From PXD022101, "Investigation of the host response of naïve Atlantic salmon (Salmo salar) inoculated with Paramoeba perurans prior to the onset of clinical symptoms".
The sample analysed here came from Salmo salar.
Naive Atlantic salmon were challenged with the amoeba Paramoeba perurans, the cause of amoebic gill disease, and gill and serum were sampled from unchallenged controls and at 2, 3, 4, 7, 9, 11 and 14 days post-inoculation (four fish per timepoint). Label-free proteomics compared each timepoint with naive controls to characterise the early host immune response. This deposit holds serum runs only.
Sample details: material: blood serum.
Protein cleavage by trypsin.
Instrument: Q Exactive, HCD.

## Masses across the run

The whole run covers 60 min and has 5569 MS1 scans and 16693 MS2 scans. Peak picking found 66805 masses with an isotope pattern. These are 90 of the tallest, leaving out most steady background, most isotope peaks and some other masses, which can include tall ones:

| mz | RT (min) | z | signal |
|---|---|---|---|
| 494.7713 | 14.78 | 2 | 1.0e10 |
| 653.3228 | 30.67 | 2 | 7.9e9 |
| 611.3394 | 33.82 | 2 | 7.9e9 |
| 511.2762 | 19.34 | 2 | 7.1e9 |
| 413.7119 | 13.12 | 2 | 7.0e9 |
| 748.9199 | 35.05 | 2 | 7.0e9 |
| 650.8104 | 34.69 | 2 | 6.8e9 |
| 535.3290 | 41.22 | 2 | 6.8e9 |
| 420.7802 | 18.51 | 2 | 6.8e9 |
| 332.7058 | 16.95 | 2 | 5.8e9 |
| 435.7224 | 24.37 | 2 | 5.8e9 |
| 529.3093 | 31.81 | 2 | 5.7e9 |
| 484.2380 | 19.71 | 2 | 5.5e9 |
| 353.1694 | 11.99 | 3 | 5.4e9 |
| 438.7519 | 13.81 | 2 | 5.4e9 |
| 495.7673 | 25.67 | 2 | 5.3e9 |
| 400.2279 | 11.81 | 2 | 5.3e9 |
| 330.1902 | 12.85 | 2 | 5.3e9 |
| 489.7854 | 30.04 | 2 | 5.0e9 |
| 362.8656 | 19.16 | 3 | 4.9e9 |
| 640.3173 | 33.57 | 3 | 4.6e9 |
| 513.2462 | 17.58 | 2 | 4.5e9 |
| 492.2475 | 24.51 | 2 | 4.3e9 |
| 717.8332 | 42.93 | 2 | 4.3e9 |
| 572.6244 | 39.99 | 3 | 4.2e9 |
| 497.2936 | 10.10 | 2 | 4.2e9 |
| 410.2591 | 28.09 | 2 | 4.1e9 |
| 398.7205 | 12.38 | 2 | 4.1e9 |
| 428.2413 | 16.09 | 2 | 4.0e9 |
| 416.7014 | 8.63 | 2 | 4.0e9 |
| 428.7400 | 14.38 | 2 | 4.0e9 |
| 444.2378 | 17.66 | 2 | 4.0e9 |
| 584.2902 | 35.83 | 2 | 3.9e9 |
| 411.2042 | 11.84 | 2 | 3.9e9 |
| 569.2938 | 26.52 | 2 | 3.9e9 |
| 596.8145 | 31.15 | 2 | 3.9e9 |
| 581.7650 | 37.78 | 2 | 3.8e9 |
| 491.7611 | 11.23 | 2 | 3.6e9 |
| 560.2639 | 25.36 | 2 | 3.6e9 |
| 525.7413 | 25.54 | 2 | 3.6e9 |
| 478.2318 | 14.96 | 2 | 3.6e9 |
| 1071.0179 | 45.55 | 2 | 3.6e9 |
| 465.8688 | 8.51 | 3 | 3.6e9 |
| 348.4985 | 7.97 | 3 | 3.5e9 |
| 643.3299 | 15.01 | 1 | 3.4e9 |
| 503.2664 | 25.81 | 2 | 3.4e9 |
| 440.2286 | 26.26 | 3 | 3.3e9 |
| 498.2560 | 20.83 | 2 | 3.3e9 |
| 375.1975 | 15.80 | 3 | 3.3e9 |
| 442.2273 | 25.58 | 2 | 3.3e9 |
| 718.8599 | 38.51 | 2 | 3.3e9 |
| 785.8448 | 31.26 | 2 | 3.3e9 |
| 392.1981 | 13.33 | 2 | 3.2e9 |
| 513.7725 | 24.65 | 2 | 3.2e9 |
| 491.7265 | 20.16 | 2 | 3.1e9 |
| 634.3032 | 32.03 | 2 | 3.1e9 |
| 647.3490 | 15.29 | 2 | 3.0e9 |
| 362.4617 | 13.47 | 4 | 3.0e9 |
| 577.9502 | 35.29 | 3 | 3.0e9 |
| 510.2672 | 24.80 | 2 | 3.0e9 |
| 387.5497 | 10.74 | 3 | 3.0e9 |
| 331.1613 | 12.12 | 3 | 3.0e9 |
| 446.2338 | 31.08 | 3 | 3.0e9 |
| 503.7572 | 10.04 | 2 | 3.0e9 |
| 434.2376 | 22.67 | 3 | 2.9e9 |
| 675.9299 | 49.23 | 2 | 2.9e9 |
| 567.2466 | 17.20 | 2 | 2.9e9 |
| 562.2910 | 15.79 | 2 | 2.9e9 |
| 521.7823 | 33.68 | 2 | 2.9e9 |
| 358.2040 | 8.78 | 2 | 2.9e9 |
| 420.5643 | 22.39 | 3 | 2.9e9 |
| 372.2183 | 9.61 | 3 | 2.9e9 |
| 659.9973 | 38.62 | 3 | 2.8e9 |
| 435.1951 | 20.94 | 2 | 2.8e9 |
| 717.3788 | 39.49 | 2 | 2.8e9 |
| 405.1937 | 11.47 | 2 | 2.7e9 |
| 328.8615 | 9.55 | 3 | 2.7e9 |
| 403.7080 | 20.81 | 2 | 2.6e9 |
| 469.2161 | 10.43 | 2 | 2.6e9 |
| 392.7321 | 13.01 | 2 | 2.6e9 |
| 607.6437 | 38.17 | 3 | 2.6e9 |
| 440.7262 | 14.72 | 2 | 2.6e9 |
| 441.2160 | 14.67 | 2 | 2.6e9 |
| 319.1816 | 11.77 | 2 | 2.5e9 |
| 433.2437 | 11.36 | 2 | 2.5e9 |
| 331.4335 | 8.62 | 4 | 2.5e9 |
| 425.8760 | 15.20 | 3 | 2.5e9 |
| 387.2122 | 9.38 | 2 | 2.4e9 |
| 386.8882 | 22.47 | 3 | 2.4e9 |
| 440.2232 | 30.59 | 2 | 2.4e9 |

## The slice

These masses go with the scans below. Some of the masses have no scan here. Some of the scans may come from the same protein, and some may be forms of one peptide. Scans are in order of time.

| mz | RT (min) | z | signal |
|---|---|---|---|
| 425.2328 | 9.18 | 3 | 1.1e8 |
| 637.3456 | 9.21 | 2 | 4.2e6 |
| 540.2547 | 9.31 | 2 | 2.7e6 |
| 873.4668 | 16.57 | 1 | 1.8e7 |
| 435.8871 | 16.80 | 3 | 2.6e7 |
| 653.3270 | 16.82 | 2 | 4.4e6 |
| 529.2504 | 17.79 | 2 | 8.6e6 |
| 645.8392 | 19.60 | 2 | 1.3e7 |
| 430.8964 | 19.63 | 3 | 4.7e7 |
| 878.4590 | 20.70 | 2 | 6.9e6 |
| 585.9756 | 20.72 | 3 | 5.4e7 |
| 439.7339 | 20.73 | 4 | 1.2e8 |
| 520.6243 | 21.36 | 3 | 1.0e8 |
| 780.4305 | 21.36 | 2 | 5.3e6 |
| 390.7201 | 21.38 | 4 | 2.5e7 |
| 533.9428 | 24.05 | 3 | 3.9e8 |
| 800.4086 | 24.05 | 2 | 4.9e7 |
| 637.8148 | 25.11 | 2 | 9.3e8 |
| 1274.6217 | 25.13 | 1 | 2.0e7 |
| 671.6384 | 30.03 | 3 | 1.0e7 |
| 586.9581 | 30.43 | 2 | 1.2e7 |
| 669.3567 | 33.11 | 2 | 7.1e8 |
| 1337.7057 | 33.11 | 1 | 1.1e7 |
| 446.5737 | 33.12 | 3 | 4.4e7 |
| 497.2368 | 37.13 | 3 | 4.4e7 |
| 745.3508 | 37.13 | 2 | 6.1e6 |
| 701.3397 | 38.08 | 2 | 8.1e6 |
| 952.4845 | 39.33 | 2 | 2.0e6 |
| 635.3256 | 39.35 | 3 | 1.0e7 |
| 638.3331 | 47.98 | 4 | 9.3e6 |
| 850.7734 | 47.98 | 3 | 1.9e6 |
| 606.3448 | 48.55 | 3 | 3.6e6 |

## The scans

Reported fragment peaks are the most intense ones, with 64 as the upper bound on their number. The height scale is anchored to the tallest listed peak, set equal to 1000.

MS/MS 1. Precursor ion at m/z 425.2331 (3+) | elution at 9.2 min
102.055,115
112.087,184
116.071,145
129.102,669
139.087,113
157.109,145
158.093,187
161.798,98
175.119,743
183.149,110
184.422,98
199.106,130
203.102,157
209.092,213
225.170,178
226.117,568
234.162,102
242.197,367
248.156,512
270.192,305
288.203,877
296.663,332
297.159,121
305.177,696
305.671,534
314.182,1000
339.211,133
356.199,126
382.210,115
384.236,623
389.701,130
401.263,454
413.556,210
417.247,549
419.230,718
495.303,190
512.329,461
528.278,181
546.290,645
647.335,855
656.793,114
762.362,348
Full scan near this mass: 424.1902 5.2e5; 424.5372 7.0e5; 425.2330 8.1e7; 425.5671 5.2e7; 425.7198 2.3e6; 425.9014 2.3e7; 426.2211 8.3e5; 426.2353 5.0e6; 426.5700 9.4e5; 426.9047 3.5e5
Best match: RLNKDTEEIR (0.99)
Peak annotations:
175.119  y1+ +R
288.203  y2+ +I
417.247  y3+ +E
546.290  y4+ +E
647.335  y5+ +T
762.362  y6+ +D
270.192  b2+ +RL
384.236  b3+ +N
512.329  b4+ +K
314.182  b5++ +D
157.109  y1-H2O+
158.093  y1-NH3+
528.278  y4-H2O+
495.303  b4-NH3+
248.156  b4-NH3++
305.177  b5-H2O++
305.671  b5-NH3++
242.197  a2+
419.230  parent-H2O+++
102.055  imm. E
112.087  imm. R-NH3

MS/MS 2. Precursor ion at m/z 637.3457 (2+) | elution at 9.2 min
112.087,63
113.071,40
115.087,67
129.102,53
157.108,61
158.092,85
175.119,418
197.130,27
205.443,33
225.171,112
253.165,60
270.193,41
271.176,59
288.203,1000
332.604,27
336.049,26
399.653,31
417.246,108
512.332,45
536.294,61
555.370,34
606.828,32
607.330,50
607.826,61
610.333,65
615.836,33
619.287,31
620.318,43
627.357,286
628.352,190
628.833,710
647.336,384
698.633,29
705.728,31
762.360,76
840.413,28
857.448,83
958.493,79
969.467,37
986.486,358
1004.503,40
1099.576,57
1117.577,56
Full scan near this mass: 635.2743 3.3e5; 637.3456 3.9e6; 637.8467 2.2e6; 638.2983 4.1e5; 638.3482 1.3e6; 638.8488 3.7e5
The same neutral mass as scan 1, at another charge and at about the same time. Shared peaks include that scan's b2+, b4+, y1+, y2+, y3+, y5+ and y6+.
Best match: RLNKDTEEIR (0.99)
Peak annotations:
175.119  y1+ +R
288.203  y2+ +I
417.246  y3+ +E
647.336  y5+ +TE
762.360  y6+ +D
1004.503  y8+ +NK
1117.577  y9+ +L
270.193  b2+ +RL
512.332  b4+ +NK
627.357  b5+ +D
857.448  b7+ +TE
986.486  b8+ +E
1099.576  b9+ +I
157.108  y1-H2O+
158.092  y1-NH3+
271.176  y2-NH3+
253.165  b2-NH3+
610.333  b5-NH3+
840.413  b7-NH3+
969.467  b8-NH3+
958.493  a8+
628.833  parent-NH3++
112.087  imm. R-NH3

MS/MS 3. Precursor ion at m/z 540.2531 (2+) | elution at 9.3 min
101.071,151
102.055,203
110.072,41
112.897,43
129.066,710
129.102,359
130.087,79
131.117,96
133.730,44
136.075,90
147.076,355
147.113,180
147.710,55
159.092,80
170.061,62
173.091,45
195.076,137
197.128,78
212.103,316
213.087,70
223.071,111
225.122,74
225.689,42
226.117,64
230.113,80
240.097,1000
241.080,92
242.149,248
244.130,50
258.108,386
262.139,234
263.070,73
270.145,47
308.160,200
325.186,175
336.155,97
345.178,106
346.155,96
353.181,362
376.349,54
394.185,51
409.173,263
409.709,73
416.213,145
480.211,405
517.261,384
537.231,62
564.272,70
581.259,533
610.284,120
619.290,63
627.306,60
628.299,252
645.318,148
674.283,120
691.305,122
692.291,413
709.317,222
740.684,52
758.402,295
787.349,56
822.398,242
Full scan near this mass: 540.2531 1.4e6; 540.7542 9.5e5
Best match: EQLQTAM(ox)DK (0.99)
Peak annotations:
147.113  y1+ +K
262.139  y2+ +D
409.173  y3+ +M(ox)
480.211  y4+ +A
581.259  y5+ +T
709.317  y6+ +Q
822.398  y7+ +L
258.108  b2+ +EQ
129.102  y1-H2O+
130.087  y1-NH3+
244.130  y2-H2O+
345.178  y3-CH4SO+
416.213  y4-CH4SO+
517.261  y5-CH4SO+
645.318  y6-CH4SO+
691.305  y6-H2O+
692.291  y6-NH3+
346.155  y6-H2O++
758.402  y7-CH4SO+
240.097  b2-H2O+
241.080  b2-NH3+
353.181  b3-H2O+
102.055  a1+
230.113  a2+
173.091  internal-TA
242.149  internal-QL
263.070  internal-M(ox)D
101.071  imm. Q

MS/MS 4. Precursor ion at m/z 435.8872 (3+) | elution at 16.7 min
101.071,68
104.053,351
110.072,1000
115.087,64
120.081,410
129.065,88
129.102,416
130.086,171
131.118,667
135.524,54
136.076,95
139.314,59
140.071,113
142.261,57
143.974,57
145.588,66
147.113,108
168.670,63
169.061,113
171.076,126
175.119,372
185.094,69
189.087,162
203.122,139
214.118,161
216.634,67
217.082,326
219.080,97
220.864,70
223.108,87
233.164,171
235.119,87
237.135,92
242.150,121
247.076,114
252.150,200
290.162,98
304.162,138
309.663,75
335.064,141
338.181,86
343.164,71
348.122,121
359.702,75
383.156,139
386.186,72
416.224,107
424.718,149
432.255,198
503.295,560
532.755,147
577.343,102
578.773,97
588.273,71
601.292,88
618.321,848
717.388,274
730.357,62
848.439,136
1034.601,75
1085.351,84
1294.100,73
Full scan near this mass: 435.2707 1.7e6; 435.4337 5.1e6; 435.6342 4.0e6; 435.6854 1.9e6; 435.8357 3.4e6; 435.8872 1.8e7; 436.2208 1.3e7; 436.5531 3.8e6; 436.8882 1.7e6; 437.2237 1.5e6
Best match: LQTDMVDAKER (0.99)
Peak annotations:
175.119  y1+ +R
304.162  y2+ +E
432.255  y3+ +K
216.634  y3++
503.295  y4+ +A
252.150  y4++
618.321  y5+ +D
309.663  y5++
717.388  y6+ +V
424.718  y7++ +M
532.755  y9++ +TD
242.150  b2+ +LQ
601.292  y5-NH3+
588.273  y10-NH3++
348.122  internal-TDM
101.071  imm. Q
104.053  imm. M

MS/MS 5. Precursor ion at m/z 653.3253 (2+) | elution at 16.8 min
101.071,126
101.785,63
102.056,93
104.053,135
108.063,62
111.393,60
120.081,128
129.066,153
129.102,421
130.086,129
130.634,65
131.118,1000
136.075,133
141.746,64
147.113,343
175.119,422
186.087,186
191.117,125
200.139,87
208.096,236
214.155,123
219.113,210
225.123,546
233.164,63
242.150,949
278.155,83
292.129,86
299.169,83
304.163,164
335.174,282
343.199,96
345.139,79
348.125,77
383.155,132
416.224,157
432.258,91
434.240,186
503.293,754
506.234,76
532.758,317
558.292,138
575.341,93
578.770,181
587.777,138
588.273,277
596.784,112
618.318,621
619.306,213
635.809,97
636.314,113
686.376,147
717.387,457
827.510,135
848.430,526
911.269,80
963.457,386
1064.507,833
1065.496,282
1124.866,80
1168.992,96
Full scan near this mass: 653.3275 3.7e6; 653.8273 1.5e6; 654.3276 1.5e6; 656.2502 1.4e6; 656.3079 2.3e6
Same neutral mass as scan 4, in a different charge state and at about the same time. The peaks in common include scan 4's b2+, y1+, y2+, y3+, y4+, y5+, y6+ and y9++.
Best match: LQTDMVDAKER (0.99)
Peak annotations:
175.119  y1+ +R
304.163  y2+ +E
432.258  y3+ +K
503.293  y4+ +A
618.318  y5+ +D
717.387  y6+ +V
848.430  y7+ +M
963.457  y8+ +D
1064.507  y9+ +T
532.758  y9++
596.784  y10++ +Q
242.150  b2+ +LQ
343.199  b3+ +T
587.777  y10-H2O++
588.273  y10-NH3++
225.123  b2-NH3+
214.155  a2+
200.139  internal-AK
345.139  internal-QTD
348.125  internal-TDM
101.071  imm. Q
102.056  imm. E
104.053  imm. M

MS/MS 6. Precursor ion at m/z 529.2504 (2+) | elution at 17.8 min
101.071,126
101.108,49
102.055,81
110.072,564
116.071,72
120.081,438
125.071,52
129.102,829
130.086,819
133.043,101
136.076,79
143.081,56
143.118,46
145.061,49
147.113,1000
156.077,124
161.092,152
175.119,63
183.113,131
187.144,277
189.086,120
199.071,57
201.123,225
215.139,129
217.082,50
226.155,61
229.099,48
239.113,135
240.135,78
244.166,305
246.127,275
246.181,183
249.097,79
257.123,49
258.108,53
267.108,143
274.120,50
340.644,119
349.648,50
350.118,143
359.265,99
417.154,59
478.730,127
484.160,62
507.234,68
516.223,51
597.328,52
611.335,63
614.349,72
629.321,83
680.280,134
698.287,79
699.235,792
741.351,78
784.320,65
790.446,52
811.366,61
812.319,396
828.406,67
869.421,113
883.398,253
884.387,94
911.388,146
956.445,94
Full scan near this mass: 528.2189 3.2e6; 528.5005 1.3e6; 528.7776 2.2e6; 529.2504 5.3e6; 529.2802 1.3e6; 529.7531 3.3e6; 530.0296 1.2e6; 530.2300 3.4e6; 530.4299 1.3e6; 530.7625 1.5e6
Best match: TSQNMDLVK with a sodium ion in place of a proton (+21.982 Da); the site is not settled (0.90)
Peak annotations:
147.113  y1+ +K
246.181  y2+ +V
359.265  y3+ +L
741.351  y6+ +NMD(na)
869.421  y7+ +Q
956.445  y8+ +S
478.730  y8++
189.086  b2+ +TS
699.235  b6+
812.319  b7+ +L
911.388  b8+ +V
129.102  y1-H2O+
130.086  y1-NH3+
161.092  a2+
784.320  a7+
883.398  a8+
101.071  imm. Q
101.108  imm. K

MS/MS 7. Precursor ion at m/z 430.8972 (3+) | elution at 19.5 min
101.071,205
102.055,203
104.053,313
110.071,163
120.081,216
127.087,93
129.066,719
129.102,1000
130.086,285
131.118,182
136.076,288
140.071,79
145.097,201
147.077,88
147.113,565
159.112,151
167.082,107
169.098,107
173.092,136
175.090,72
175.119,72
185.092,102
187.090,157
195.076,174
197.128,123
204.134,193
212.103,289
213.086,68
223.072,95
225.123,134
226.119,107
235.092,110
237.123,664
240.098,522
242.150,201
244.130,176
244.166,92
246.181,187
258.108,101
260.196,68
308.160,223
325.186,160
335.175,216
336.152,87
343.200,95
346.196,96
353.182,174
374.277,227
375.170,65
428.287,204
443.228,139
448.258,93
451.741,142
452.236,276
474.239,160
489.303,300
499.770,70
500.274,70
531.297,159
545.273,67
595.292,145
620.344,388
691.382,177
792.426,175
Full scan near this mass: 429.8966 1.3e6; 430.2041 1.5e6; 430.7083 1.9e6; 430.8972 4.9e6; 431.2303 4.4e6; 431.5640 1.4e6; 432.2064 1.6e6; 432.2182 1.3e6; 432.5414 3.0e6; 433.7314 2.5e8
Against scan 3, the neutral mass is about 211.18 Da heavier. The peaks in common include scan 3's b2+ and y1+. Shifted by that mass: that scan's y3+ to 620.344 (y5+ here), y4+ to 691.382 (y6+ here), y5+ to 792.426 (y7+ here).
Best match: EQLQTAMDKVK (0.99)
Peak annotations:
147.113  y1+ +K
246.181  y2+ +V
374.277  y3+ +K
489.303  y4+ +D
620.344  y5+ +M
691.382  y6+ +A
346.196  y6++
792.426  y7+ +T
258.108  b2+ +EQ
129.102  y1-H2O+
130.086  y1-NH3+
451.741  y8-H2O++
452.236  y8-NH3++
240.098  b2-H2O+
353.182  b3-H2O+
102.055  a1+
343.200  a3+
375.170  internal-MDK
474.239  internal-MDKV
101.071  imm. Q
104.053  imm. M

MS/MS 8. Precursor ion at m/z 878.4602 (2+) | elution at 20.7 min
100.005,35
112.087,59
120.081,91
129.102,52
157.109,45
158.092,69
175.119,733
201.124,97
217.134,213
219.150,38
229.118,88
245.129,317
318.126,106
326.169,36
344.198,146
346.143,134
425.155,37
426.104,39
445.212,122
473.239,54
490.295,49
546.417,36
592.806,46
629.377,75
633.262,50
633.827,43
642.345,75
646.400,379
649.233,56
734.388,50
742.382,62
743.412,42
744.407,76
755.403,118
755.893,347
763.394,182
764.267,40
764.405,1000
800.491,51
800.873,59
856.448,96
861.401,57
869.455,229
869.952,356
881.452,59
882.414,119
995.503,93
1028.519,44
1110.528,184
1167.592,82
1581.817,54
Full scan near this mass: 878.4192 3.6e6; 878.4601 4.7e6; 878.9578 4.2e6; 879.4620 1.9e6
Best match: VEPFVSQAHDTTIRR (0.99)
Peak annotations:
175.119  y1+ +R
646.400  y5+
592.806  y10++
642.345  y11++ +V
764.405  y13++ +PF
229.118  b2+ +VE
326.169  b3+ +P
473.239  b4+ +F
995.503  b9+
1110.528  b10+ +D
157.109  y1-H2O+
158.092  y1-NH3+
629.377  y5-NH3+
743.412  y6-H2O+
744.407  y6-NH3+
881.452  y7-NH3+
1167.592  y10-NH3+
633.827  y11-NH3++
755.403  y13-H2O++
755.893  y13-NH3++
201.124  a2+
869.455  parent-H2O++
869.952  parent-NH3++
217.134  internal-PF-CO
245.129  internal-PF
344.198  internal-PFV
112.087  imm. R-NH3
120.081  imm. F

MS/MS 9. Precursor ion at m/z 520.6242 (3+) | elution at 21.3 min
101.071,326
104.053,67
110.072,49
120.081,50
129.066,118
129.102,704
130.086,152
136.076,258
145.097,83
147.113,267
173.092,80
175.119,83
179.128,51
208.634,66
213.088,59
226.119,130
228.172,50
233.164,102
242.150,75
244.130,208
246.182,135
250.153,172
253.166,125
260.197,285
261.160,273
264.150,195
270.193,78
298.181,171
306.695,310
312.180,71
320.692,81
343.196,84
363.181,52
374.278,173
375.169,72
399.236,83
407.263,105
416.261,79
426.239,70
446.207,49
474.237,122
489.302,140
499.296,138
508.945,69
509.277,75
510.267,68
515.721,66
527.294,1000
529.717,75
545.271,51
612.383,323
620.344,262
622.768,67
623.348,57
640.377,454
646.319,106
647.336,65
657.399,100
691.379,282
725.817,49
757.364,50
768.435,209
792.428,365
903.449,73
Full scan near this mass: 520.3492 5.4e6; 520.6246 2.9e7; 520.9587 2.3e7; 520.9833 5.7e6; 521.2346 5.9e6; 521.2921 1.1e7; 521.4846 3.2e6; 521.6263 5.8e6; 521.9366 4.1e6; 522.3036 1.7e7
Compared with scan 7, the neutral mass is about 269.18 Da heavier. Shared peaks include that scan's y1+, y2+, y3+, y4+, y5+, y6+ and y7+. Shifted by that mass: that scan's b2+ to 527.294 (b4+ here).
Best match: IREQLQTAMDKVK (0.99)
Peak annotations:
147.113  y1+ +K
246.182  y2+ +V
374.278  y3+ +K
489.302  y4+ +D
620.344  y5+ +M
691.379  y6+ +A
792.428  y7+ +T
270.193  b2+ +IR
399.236  b3+ +E
527.294  b4+ +Q
264.150  b4++
640.377  b5+ +L
320.692  b5++
768.435  b6+ +Q
129.102  y1-H2O+
130.086  y1-NH3+
228.172  y2-H2O+
179.128  y3-NH3++
253.166  b2-NH3+
509.277  b4-H2O+
510.267  b4-NH3+
623.348  b5-NH3+
312.180  b5-NH3++
426.239  b7-H2O++
499.296  a4+
612.383  a5+
145.097  internal-TA-CO
173.092  internal-TA
242.150  internal-QL
244.130  internal-DK
343.196  internal-LQT
375.169  internal-MDK
446.207  internal-AMDK
474.237  internal-MDKV
101.071  imm. Q
104.053  imm. M

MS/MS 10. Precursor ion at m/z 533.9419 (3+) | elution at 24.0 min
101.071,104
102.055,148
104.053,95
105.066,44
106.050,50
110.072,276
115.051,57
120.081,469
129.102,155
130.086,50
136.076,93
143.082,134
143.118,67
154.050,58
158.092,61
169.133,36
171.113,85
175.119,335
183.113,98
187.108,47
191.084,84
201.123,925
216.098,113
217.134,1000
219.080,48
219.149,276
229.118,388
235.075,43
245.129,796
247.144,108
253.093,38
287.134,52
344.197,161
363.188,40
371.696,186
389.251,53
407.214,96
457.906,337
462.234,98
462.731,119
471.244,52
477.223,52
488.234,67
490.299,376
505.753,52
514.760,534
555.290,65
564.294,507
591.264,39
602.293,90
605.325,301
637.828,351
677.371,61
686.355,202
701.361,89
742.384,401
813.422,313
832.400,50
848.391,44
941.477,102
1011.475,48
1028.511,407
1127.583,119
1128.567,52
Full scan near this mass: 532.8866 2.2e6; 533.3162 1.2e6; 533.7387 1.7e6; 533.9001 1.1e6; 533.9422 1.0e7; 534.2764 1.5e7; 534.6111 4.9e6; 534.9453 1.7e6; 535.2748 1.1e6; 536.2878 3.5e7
Against scan 8, this peptide measures about 156.10 Da lighter. Recurring here: that scan's b2+ and y1+. Shifted by that mass, divided by the ion's charge: scan 8's y5+ to 490.299 (y4+ here), y10++ to 514.760 (y9++ here), y11++ to 564.294 (y10++ here), y13++ to 686.355 (y12++ here).
Best match: VEPFVSQAHDTTIR (0.99)
Peak annotations:
175.119  y1+ +R
389.251  y3+ +TI
490.299  y4+ +T
605.325  y5+ +D
742.384  y6+ +H
371.696  y6++
813.422  y7+ +A
407.214  y7++
941.477  y8+ +Q
471.244  y8++
1028.511  y9+ +S
514.760  y9++
1127.583  y10+ +V
564.294  y10++
637.828  y11++ +F
686.355  y12++ +P
457.906  y12+++
229.118  b2+ +VE
158.092  y1-NH3+
462.234  y8-H2O++
462.731  y8-NH3++
505.753  y9-H2O++
555.290  y10-H2O++
201.123  a2+
187.108  internal-VS
216.098  internal-SQ
217.134  internal-PF-CO
219.149  internal-FV-CO
245.129  internal-PF
247.144  internal-FV
253.093  internal-HD
287.134  internal-SQA
344.197  internal-PFV
101.071  imm. Q
102.055  imm. E
110.072  imm. H
120.081  imm. F

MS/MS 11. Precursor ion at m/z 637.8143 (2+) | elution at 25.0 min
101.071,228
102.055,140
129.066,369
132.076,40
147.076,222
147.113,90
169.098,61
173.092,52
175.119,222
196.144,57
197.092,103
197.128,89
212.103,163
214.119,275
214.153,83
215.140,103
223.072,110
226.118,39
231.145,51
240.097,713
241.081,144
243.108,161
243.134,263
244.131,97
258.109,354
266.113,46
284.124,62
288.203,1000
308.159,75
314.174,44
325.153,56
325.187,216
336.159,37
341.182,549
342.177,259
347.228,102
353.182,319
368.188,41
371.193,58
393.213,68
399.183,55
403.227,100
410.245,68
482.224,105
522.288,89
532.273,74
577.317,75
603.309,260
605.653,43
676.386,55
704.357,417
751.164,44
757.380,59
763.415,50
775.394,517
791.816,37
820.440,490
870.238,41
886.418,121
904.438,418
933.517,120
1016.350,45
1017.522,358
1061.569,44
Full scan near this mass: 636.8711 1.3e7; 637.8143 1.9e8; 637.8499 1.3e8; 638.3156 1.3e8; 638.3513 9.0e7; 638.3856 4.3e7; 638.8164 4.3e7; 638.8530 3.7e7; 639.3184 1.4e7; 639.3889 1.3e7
Best match: EQLEATAEDLR (0.99)
Peak annotations:
175.119  y1+ +R
288.203  y2+ +L
403.227  y3+ +D
532.273  y4+ +E
603.309  y5+ +A
704.357  y6+ +T
775.394  y7+ +A
904.438  y8+ +E
1017.522  y9+ +L
258.109  b2+ +EQ
371.193  b3+ +L
757.380  y7-H2O+
886.418  y8-H2O+
240.097  b2-H2O+
241.081  b2-NH3+
353.182  b3-H2O+
482.224  b4-H2O+
102.055  a1+
173.092  internal-AT
215.140  internal-LE-CO
226.118  internal-ATA-H2O
243.134  internal-LE
244.131  internal-ATA
101.071  imm. Q
Apparently also in the isolation window: VNQIGSVTESIK, 2+, precursor 637.85. Ions: y1+ 147.113, b2+ 214.119, b3+ 342.177, y3+ 347.228, y5+ 577.317, y6+ 676.386, y7+ 763.415, y8+ 820.440

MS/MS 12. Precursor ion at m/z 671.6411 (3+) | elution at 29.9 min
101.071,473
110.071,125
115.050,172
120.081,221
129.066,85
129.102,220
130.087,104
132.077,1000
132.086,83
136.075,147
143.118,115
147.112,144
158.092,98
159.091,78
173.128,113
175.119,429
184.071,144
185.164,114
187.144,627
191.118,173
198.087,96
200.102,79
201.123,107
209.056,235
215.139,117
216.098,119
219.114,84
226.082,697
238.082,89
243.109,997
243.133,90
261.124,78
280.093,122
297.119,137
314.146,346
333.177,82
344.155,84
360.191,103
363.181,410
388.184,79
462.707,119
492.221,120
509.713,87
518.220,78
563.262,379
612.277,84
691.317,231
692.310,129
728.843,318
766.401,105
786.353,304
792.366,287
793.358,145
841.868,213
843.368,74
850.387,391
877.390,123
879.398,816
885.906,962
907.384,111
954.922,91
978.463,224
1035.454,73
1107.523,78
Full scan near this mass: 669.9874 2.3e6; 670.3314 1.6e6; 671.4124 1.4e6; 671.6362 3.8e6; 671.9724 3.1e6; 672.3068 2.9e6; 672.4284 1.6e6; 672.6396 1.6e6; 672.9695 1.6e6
Best match: NQAQDLSQQVSTQAEGMR, carrying a sodium ion in place of a proton (+21.982 Da) at an undetermined site (0.90)
Peak annotations:
175.119  y1+ +R
363.181  y3+ +GM
492.221  y4+ +E
563.262  y5+ +A
691.317  y6+ +Q
792.366  y7+ +T
879.398  y8+ +S
978.463  y9+ +V
786.353  y14++
850.387  y15++ +Q
885.906  y16++ +A
243.109  b2+ +NQ
314.146  b3+ +A
907.384  b8+
1035.454  b9+ +Q
158.092  y1-NH3+
841.868  y15-NH3++
877.390  y16-NH3++
226.082  b2-NH3+
297.119  b3-NH3+
173.128  internal-LS-CO
198.087  internal-SQ-H2O
200.102  internal-QA
201.123  internal-LS
216.098  internal-SQ
344.155  internal-SQQ
388.184  internal-STQA
101.071  imm. Q

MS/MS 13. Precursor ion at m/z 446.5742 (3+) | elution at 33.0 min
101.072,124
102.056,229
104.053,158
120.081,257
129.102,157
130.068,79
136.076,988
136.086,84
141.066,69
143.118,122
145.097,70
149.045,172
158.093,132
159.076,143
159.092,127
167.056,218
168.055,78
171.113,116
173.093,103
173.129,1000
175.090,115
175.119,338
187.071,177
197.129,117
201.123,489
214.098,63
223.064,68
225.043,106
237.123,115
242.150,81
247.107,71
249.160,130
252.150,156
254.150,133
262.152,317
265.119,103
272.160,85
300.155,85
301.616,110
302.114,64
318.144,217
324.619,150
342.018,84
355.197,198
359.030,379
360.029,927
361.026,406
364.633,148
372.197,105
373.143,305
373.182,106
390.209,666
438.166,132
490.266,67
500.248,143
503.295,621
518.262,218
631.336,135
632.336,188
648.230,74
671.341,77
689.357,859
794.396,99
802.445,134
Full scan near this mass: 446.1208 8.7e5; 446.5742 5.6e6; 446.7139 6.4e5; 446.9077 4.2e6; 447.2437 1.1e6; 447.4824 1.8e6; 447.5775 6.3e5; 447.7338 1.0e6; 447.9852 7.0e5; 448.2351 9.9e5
Best match: TVATYLGEIQSR (0.99)
Peak annotations:
175.119  y1+ +R
262.152  y2+ +S
390.209  y3+ +Q
503.295  y4+ +I
252.150  y4++
632.336  y5+ +E
689.357  y6+ +G
802.445  y7+ +L
201.123  b2+ +TV
272.160  b3+ +A
158.093  y1-NH3+
372.197  y3-H2O+
373.182  y3-NH3+
671.341  y6-H2O+
254.150  b3-H2O+
355.197  b4-H2O+
518.262  b5-H2O+
173.129  a2+
143.118  internal-VA-CO
145.097  internal-AT-CO
159.076  internal-GE-CO
171.113  internal-VA
173.093  internal-AT
187.071  internal-GE
237.123  internal-TY-CO
242.150  internal-IQ
247.107  internal-TY-H2O
265.119  internal-TY
300.155  internal-LGE
101.072  imm. Q
102.056  imm. E
136.076  imm. Y

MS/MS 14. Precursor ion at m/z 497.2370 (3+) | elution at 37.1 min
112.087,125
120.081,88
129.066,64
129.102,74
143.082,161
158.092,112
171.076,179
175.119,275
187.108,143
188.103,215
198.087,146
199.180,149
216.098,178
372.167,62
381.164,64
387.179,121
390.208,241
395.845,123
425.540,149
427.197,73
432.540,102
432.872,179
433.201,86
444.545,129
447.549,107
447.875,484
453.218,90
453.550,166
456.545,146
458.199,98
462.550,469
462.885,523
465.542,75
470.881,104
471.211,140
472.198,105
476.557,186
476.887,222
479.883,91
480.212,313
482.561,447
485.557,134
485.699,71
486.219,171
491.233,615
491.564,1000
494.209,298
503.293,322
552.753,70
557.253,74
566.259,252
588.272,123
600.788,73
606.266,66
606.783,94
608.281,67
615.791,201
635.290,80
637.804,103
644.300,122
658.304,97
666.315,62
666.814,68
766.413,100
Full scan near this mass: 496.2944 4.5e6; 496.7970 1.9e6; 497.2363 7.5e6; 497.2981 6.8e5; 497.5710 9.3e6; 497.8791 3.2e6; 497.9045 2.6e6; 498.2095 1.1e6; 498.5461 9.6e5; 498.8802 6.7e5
Relative to scan 13, the neutral mass is about 151.99 Da heavier. Shared peaks include scan 13's y1+, y3+ and y4+.
Best match: NTVATYLGEIQSR, carrying a calcium ion in place of two protons (+37.947 Da) at an undetermined site (0.90)
Peak annotations:
175.119  y1+ +R
390.208  y3+ +QS
503.293  y4+ +I
552.753  y9++
588.272  y10++ +A
637.804  y11++ +V
425.540  y11+++
216.098  b2+ +NT
158.092  y1-NH3+
198.087  b2-H2O+
188.103  a2+
491.233  parent-H2O+++
491.564  parent-NH3+++
112.087  imm. R-NH3

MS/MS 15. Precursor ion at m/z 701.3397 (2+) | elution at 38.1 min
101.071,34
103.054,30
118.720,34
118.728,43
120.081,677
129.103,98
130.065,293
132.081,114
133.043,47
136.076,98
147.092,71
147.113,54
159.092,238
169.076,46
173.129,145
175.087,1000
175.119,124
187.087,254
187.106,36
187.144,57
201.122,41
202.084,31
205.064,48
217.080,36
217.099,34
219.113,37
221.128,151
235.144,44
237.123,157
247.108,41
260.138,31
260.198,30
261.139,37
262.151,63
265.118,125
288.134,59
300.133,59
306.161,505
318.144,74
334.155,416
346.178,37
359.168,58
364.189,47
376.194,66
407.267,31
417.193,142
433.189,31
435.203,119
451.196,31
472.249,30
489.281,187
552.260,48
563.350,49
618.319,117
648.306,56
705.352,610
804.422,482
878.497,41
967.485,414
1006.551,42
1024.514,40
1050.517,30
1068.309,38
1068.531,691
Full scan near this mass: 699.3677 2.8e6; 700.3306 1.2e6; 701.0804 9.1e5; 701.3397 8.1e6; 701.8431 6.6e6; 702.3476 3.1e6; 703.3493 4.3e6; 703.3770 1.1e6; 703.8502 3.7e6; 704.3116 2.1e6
Best match: FWTYVSEINSR (0.90)
Peak annotations:
175.119  y1+ +R
262.151  y2+ +S
376.194  y3+ +N
489.281  y4+ +I
618.319  y5+ +E
705.352  y6+ +S
804.422  y7+ +V
967.485  y8+ +Y
1068.531  y9+ +T
334.155  b2+ +FW
435.203  b3+ +T
359.168  y3-NH3+
472.249  y4-NH3+
1050.517  y9-H2O+
417.193  b3-H2O+
306.161  a2+
187.106  internal-VS
202.084  internal-NS
217.080  internal-SE
237.123  internal-TY-CO
247.108  internal-TY-H2O
260.138  internal-WT-CO
265.118  internal-TY
288.134  internal-WT
346.178  internal-TYV-H2O
364.189  internal-TYV
433.189  internal-WTY-H2O
451.196  internal-WTY
120.081  imm. F
136.076  imm. Y
159.092  imm. W

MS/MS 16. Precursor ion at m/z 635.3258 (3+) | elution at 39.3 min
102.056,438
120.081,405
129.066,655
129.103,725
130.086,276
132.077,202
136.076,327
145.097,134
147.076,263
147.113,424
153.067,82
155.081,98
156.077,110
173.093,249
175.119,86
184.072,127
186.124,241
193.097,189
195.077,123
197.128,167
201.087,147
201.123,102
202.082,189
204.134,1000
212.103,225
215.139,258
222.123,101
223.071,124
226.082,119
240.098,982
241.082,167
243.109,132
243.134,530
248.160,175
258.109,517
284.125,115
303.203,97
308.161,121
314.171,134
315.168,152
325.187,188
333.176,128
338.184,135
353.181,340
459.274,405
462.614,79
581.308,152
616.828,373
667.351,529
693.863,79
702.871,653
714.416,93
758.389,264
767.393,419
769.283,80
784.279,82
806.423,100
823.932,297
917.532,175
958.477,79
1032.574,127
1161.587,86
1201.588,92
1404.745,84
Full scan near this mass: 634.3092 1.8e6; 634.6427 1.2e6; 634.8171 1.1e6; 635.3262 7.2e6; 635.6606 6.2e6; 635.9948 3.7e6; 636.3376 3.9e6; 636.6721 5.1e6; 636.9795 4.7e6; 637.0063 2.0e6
Against scan 11, the neutral mass is about 629.34 Da heavier. Shared peaks include that scan's b2+. Shifted by that mass: that scan's y2+ to 917.532 (y8+ here), y3+ to 1032.574 (y9+ here), y7+ to 1404.745 (y13+ here).
Best match: EQLEATAEDLRTTLEGK (0.99)
Peak annotations:
147.113  y1+ +K
204.134  y2+ +G
333.176  y3+ +E
917.532  y8+
459.274  y8++
1032.574  y9+ +D
581.308  y10++ +E
616.828  y11++ +A
667.351  y12++ +T
1404.745  y13+ +A
702.871  y13++
767.393  y14++ +E
823.932  y15++ +L
258.109  b2+ +EQ
129.103  y1-H2O+
130.086  y1-NH3+
186.124  y2-H2O+
315.168  y3-H2O+
693.863  y13-H2O++
758.389  y14-H2O++
240.098  b2-H2O+
241.082  b2-NH3+
353.181  b3-H2O+
102.056  a1+
145.097  internal-AT-CO
155.081  internal-AT-H2O
173.093  internal-AT
197.128  internal-TL-H2O
201.087  internal-EA
215.139  internal-TL
243.134  internal-LE
314.171  internal-LEA

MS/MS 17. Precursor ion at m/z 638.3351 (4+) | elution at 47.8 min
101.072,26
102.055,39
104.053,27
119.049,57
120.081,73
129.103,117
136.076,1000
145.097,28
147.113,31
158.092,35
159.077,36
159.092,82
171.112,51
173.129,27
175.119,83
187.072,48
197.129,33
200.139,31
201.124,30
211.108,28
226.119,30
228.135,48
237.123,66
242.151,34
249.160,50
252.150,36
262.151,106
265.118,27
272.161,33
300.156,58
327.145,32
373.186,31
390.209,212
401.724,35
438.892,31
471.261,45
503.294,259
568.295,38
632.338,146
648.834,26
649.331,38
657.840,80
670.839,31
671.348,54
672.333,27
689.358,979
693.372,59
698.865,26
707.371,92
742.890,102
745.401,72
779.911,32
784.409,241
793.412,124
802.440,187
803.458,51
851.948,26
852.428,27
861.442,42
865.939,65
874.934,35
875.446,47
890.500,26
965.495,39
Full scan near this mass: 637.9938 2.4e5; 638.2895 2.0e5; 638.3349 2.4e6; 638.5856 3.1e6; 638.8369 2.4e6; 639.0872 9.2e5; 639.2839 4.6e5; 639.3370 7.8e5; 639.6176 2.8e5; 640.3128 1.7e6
Relative to scan 13, this peptide measures about 1212.61 Da heavier. Recurring here: scan 13's y1+, y2+, y3+, y4+, y4++, y5+, y6+ and y7+.
Best match: LNKDTEEIRNTVATYLGEIQSR (0.99)
Peak annotations:
175.119  y1+ +R
262.151  y2+ +S
390.209  y3+ +Q
503.294  y4+ +I
252.150  y4++
632.338  y5+ +E
689.358  y6+ +G
802.440  y7+ +L
401.724  y7++
965.495  y8+ +Y
228.135  b2+ +LN
471.261  b4+ +KD
657.840  b11++
438.892  b11+++
707.371  b12++ +V
742.890  b13++ +A
793.412  b14++ +T
158.092  y1-NH3+
373.186  y3-NH3+
671.348  y6-H2O+
672.333  y6-NH3+
211.108  b2-NH3+
648.834  b11-H2O++
649.331  b11-NH3++
698.865  b12-NH3++
784.409  b14-H2O++
865.939  b15-H2O++
200.139  a2+
159.077  internal-GE-CO
171.112  internal-VA
173.129  internal-TV-CO
187.072  internal-GE
201.124  internal-TV
237.123  internal-TY-CO
242.151  internal-IQ
265.118  internal-TY
272.161  internal-TVA
300.156  internal-LGE
101.072  imm. Q
102.055  imm. E
136.076  imm. Y

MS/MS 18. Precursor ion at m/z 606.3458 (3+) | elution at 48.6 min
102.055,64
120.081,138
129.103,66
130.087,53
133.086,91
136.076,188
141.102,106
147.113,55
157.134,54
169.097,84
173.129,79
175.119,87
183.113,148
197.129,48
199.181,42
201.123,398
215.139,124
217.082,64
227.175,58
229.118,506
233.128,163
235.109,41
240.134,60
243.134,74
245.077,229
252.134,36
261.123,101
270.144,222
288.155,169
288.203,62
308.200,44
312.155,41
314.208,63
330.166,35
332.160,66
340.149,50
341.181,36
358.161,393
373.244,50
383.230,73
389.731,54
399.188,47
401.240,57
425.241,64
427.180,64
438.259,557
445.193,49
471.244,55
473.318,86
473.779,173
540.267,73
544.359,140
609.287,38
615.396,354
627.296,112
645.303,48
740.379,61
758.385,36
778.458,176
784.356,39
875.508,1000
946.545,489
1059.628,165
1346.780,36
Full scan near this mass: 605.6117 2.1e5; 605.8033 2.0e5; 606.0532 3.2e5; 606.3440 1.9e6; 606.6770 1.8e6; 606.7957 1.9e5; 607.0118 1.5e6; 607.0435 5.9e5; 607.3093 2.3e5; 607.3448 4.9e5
Best match: IDELSSLIAPYAAK(cam)IR (0.90)
Peak annotations:
175.119  y1+ +R
288.203  y2+ +I
473.318  y3+ +K(cam)
544.359  y4+ +A
615.396  y5+ +A
308.200  y5++
778.458  y6+ +Y
389.731  y6++
875.508  y7+ +P
438.259  y7++
946.545  y8+ +A
473.779  y8++
1059.628  y9+ +I
1346.780  y12+ +SSL
229.118  b2+ +ID
358.161  b3+ +E
471.244  b4+ +L
645.303  b6+ +SS
758.385  b7+ +L
340.149  b3-H2O+
540.267  b5-H2O+
627.296  b6-H2O+
740.379  b7-H2O+
201.123  a2+
330.166  a3+
141.102  internal-AP-CO
169.097  internal-AP
199.181  internal-LI-CO
215.139  internal-EL-CO
217.082  internal-DE-CO
227.175  internal-LI
233.128  internal-PY-CO
235.109  internal-YA
243.134  internal-EL
245.077  internal-DE
261.123  internal-PY
270.144  internal-LSS-H2O
288.155  internal-LSS
314.208  internal-SLI
332.160  internal-APY
401.240  internal-LSSL
445.193  internal-DELS
102.055  imm. E
136.076  imm. Y

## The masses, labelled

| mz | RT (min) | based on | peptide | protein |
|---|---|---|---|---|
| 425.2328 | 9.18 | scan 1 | RLNKDTEEIR | apoeb |
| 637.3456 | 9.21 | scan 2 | RLNKDTEEIR | apoeb |
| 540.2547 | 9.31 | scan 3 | EQLQTAM(ox)DK | apoeb |
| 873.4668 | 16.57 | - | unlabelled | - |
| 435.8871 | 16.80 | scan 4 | LQTDMVDAKER | apoeb |
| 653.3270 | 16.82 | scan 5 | LQTDMVDAKER | apoeb |
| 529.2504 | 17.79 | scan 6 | TSQNMDLVK with a sodium ion in place of a proton (+21.982 Da) (unlocalised) | apoeb |
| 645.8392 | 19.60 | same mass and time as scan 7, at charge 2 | EQLQTAMDKVK | apoeb |
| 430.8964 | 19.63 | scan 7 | EQLQTAMDKVK | apoeb |
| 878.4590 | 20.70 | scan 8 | VEPFVSQAHDTTIRR | apoeb |
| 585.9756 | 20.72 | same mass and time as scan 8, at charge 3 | VEPFVSQAHDTTIRR | apoeb |
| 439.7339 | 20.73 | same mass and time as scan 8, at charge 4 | VEPFVSQAHDTTIRR | apoeb |
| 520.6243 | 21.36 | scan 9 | IREQLQTAMDKVK | apoeb |
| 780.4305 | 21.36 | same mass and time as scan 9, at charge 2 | IREQLQTAMDKVK | apoeb |
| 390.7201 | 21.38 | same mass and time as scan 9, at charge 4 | IREQLQTAMDKVK | apoeb |
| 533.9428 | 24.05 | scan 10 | VEPFVSQAHDTTIR | apoeb |
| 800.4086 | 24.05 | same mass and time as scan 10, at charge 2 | VEPFVSQAHDTTIR | apoeb |
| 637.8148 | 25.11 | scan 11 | EQLEATAEDLR | apoeb |
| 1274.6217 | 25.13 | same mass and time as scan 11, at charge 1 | EQLEATAEDLR | apoeb |
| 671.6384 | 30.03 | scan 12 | NQAQDLSQQVSTQAEGMR plus a sodium ion in place of a proton (+21.982 Da), site not determined | apoeb |
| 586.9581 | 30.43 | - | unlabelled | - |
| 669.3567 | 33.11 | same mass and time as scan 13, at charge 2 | TVATYLGEIQSR | apoeb |
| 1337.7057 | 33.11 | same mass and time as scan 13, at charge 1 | TVATYLGEIQSR | apoeb |
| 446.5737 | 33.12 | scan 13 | TVATYLGEIQSR | apoeb |
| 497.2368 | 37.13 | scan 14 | NTVATYLGEIQSR plus a calcium ion in place of two protons (+37.947 Da), site not determined | apoeb |
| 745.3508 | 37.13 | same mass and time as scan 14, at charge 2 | NTVATYLGEIQSR, carrying a calcium ion in place of two protons (+37.947 Da) at an undetermined site | apoeb |
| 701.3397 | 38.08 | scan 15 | FWTYVSEINSR | apoeb |
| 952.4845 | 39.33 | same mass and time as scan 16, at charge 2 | EQLEATAEDLRTTLEGK | apoeb |
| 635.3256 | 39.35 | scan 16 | EQLEATAEDLRTTLEGK | apoeb |
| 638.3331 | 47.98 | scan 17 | LNKDTEEIRNTVATYLGEIQSR | apoeb |
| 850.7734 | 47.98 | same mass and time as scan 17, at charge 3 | LNKDTEEIRNTVATYLGEIQSR | apoeb |
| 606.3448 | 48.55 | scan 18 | IDELSSLIAPYAAK(cam)IR | apoeb |

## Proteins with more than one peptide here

- Scans 1, 2, 3, 4, 5, 6, 7, 8, 9, 10, 11, 12, 13, 14, 15, 16, 17 and 18: 16 peptides of Apolipoprotein Eb (apoeb, A0A1S3N6Y0). These scans cover residues 38-48, 109-119, 152-183, 186-200 and 210-271 of its 275 residues.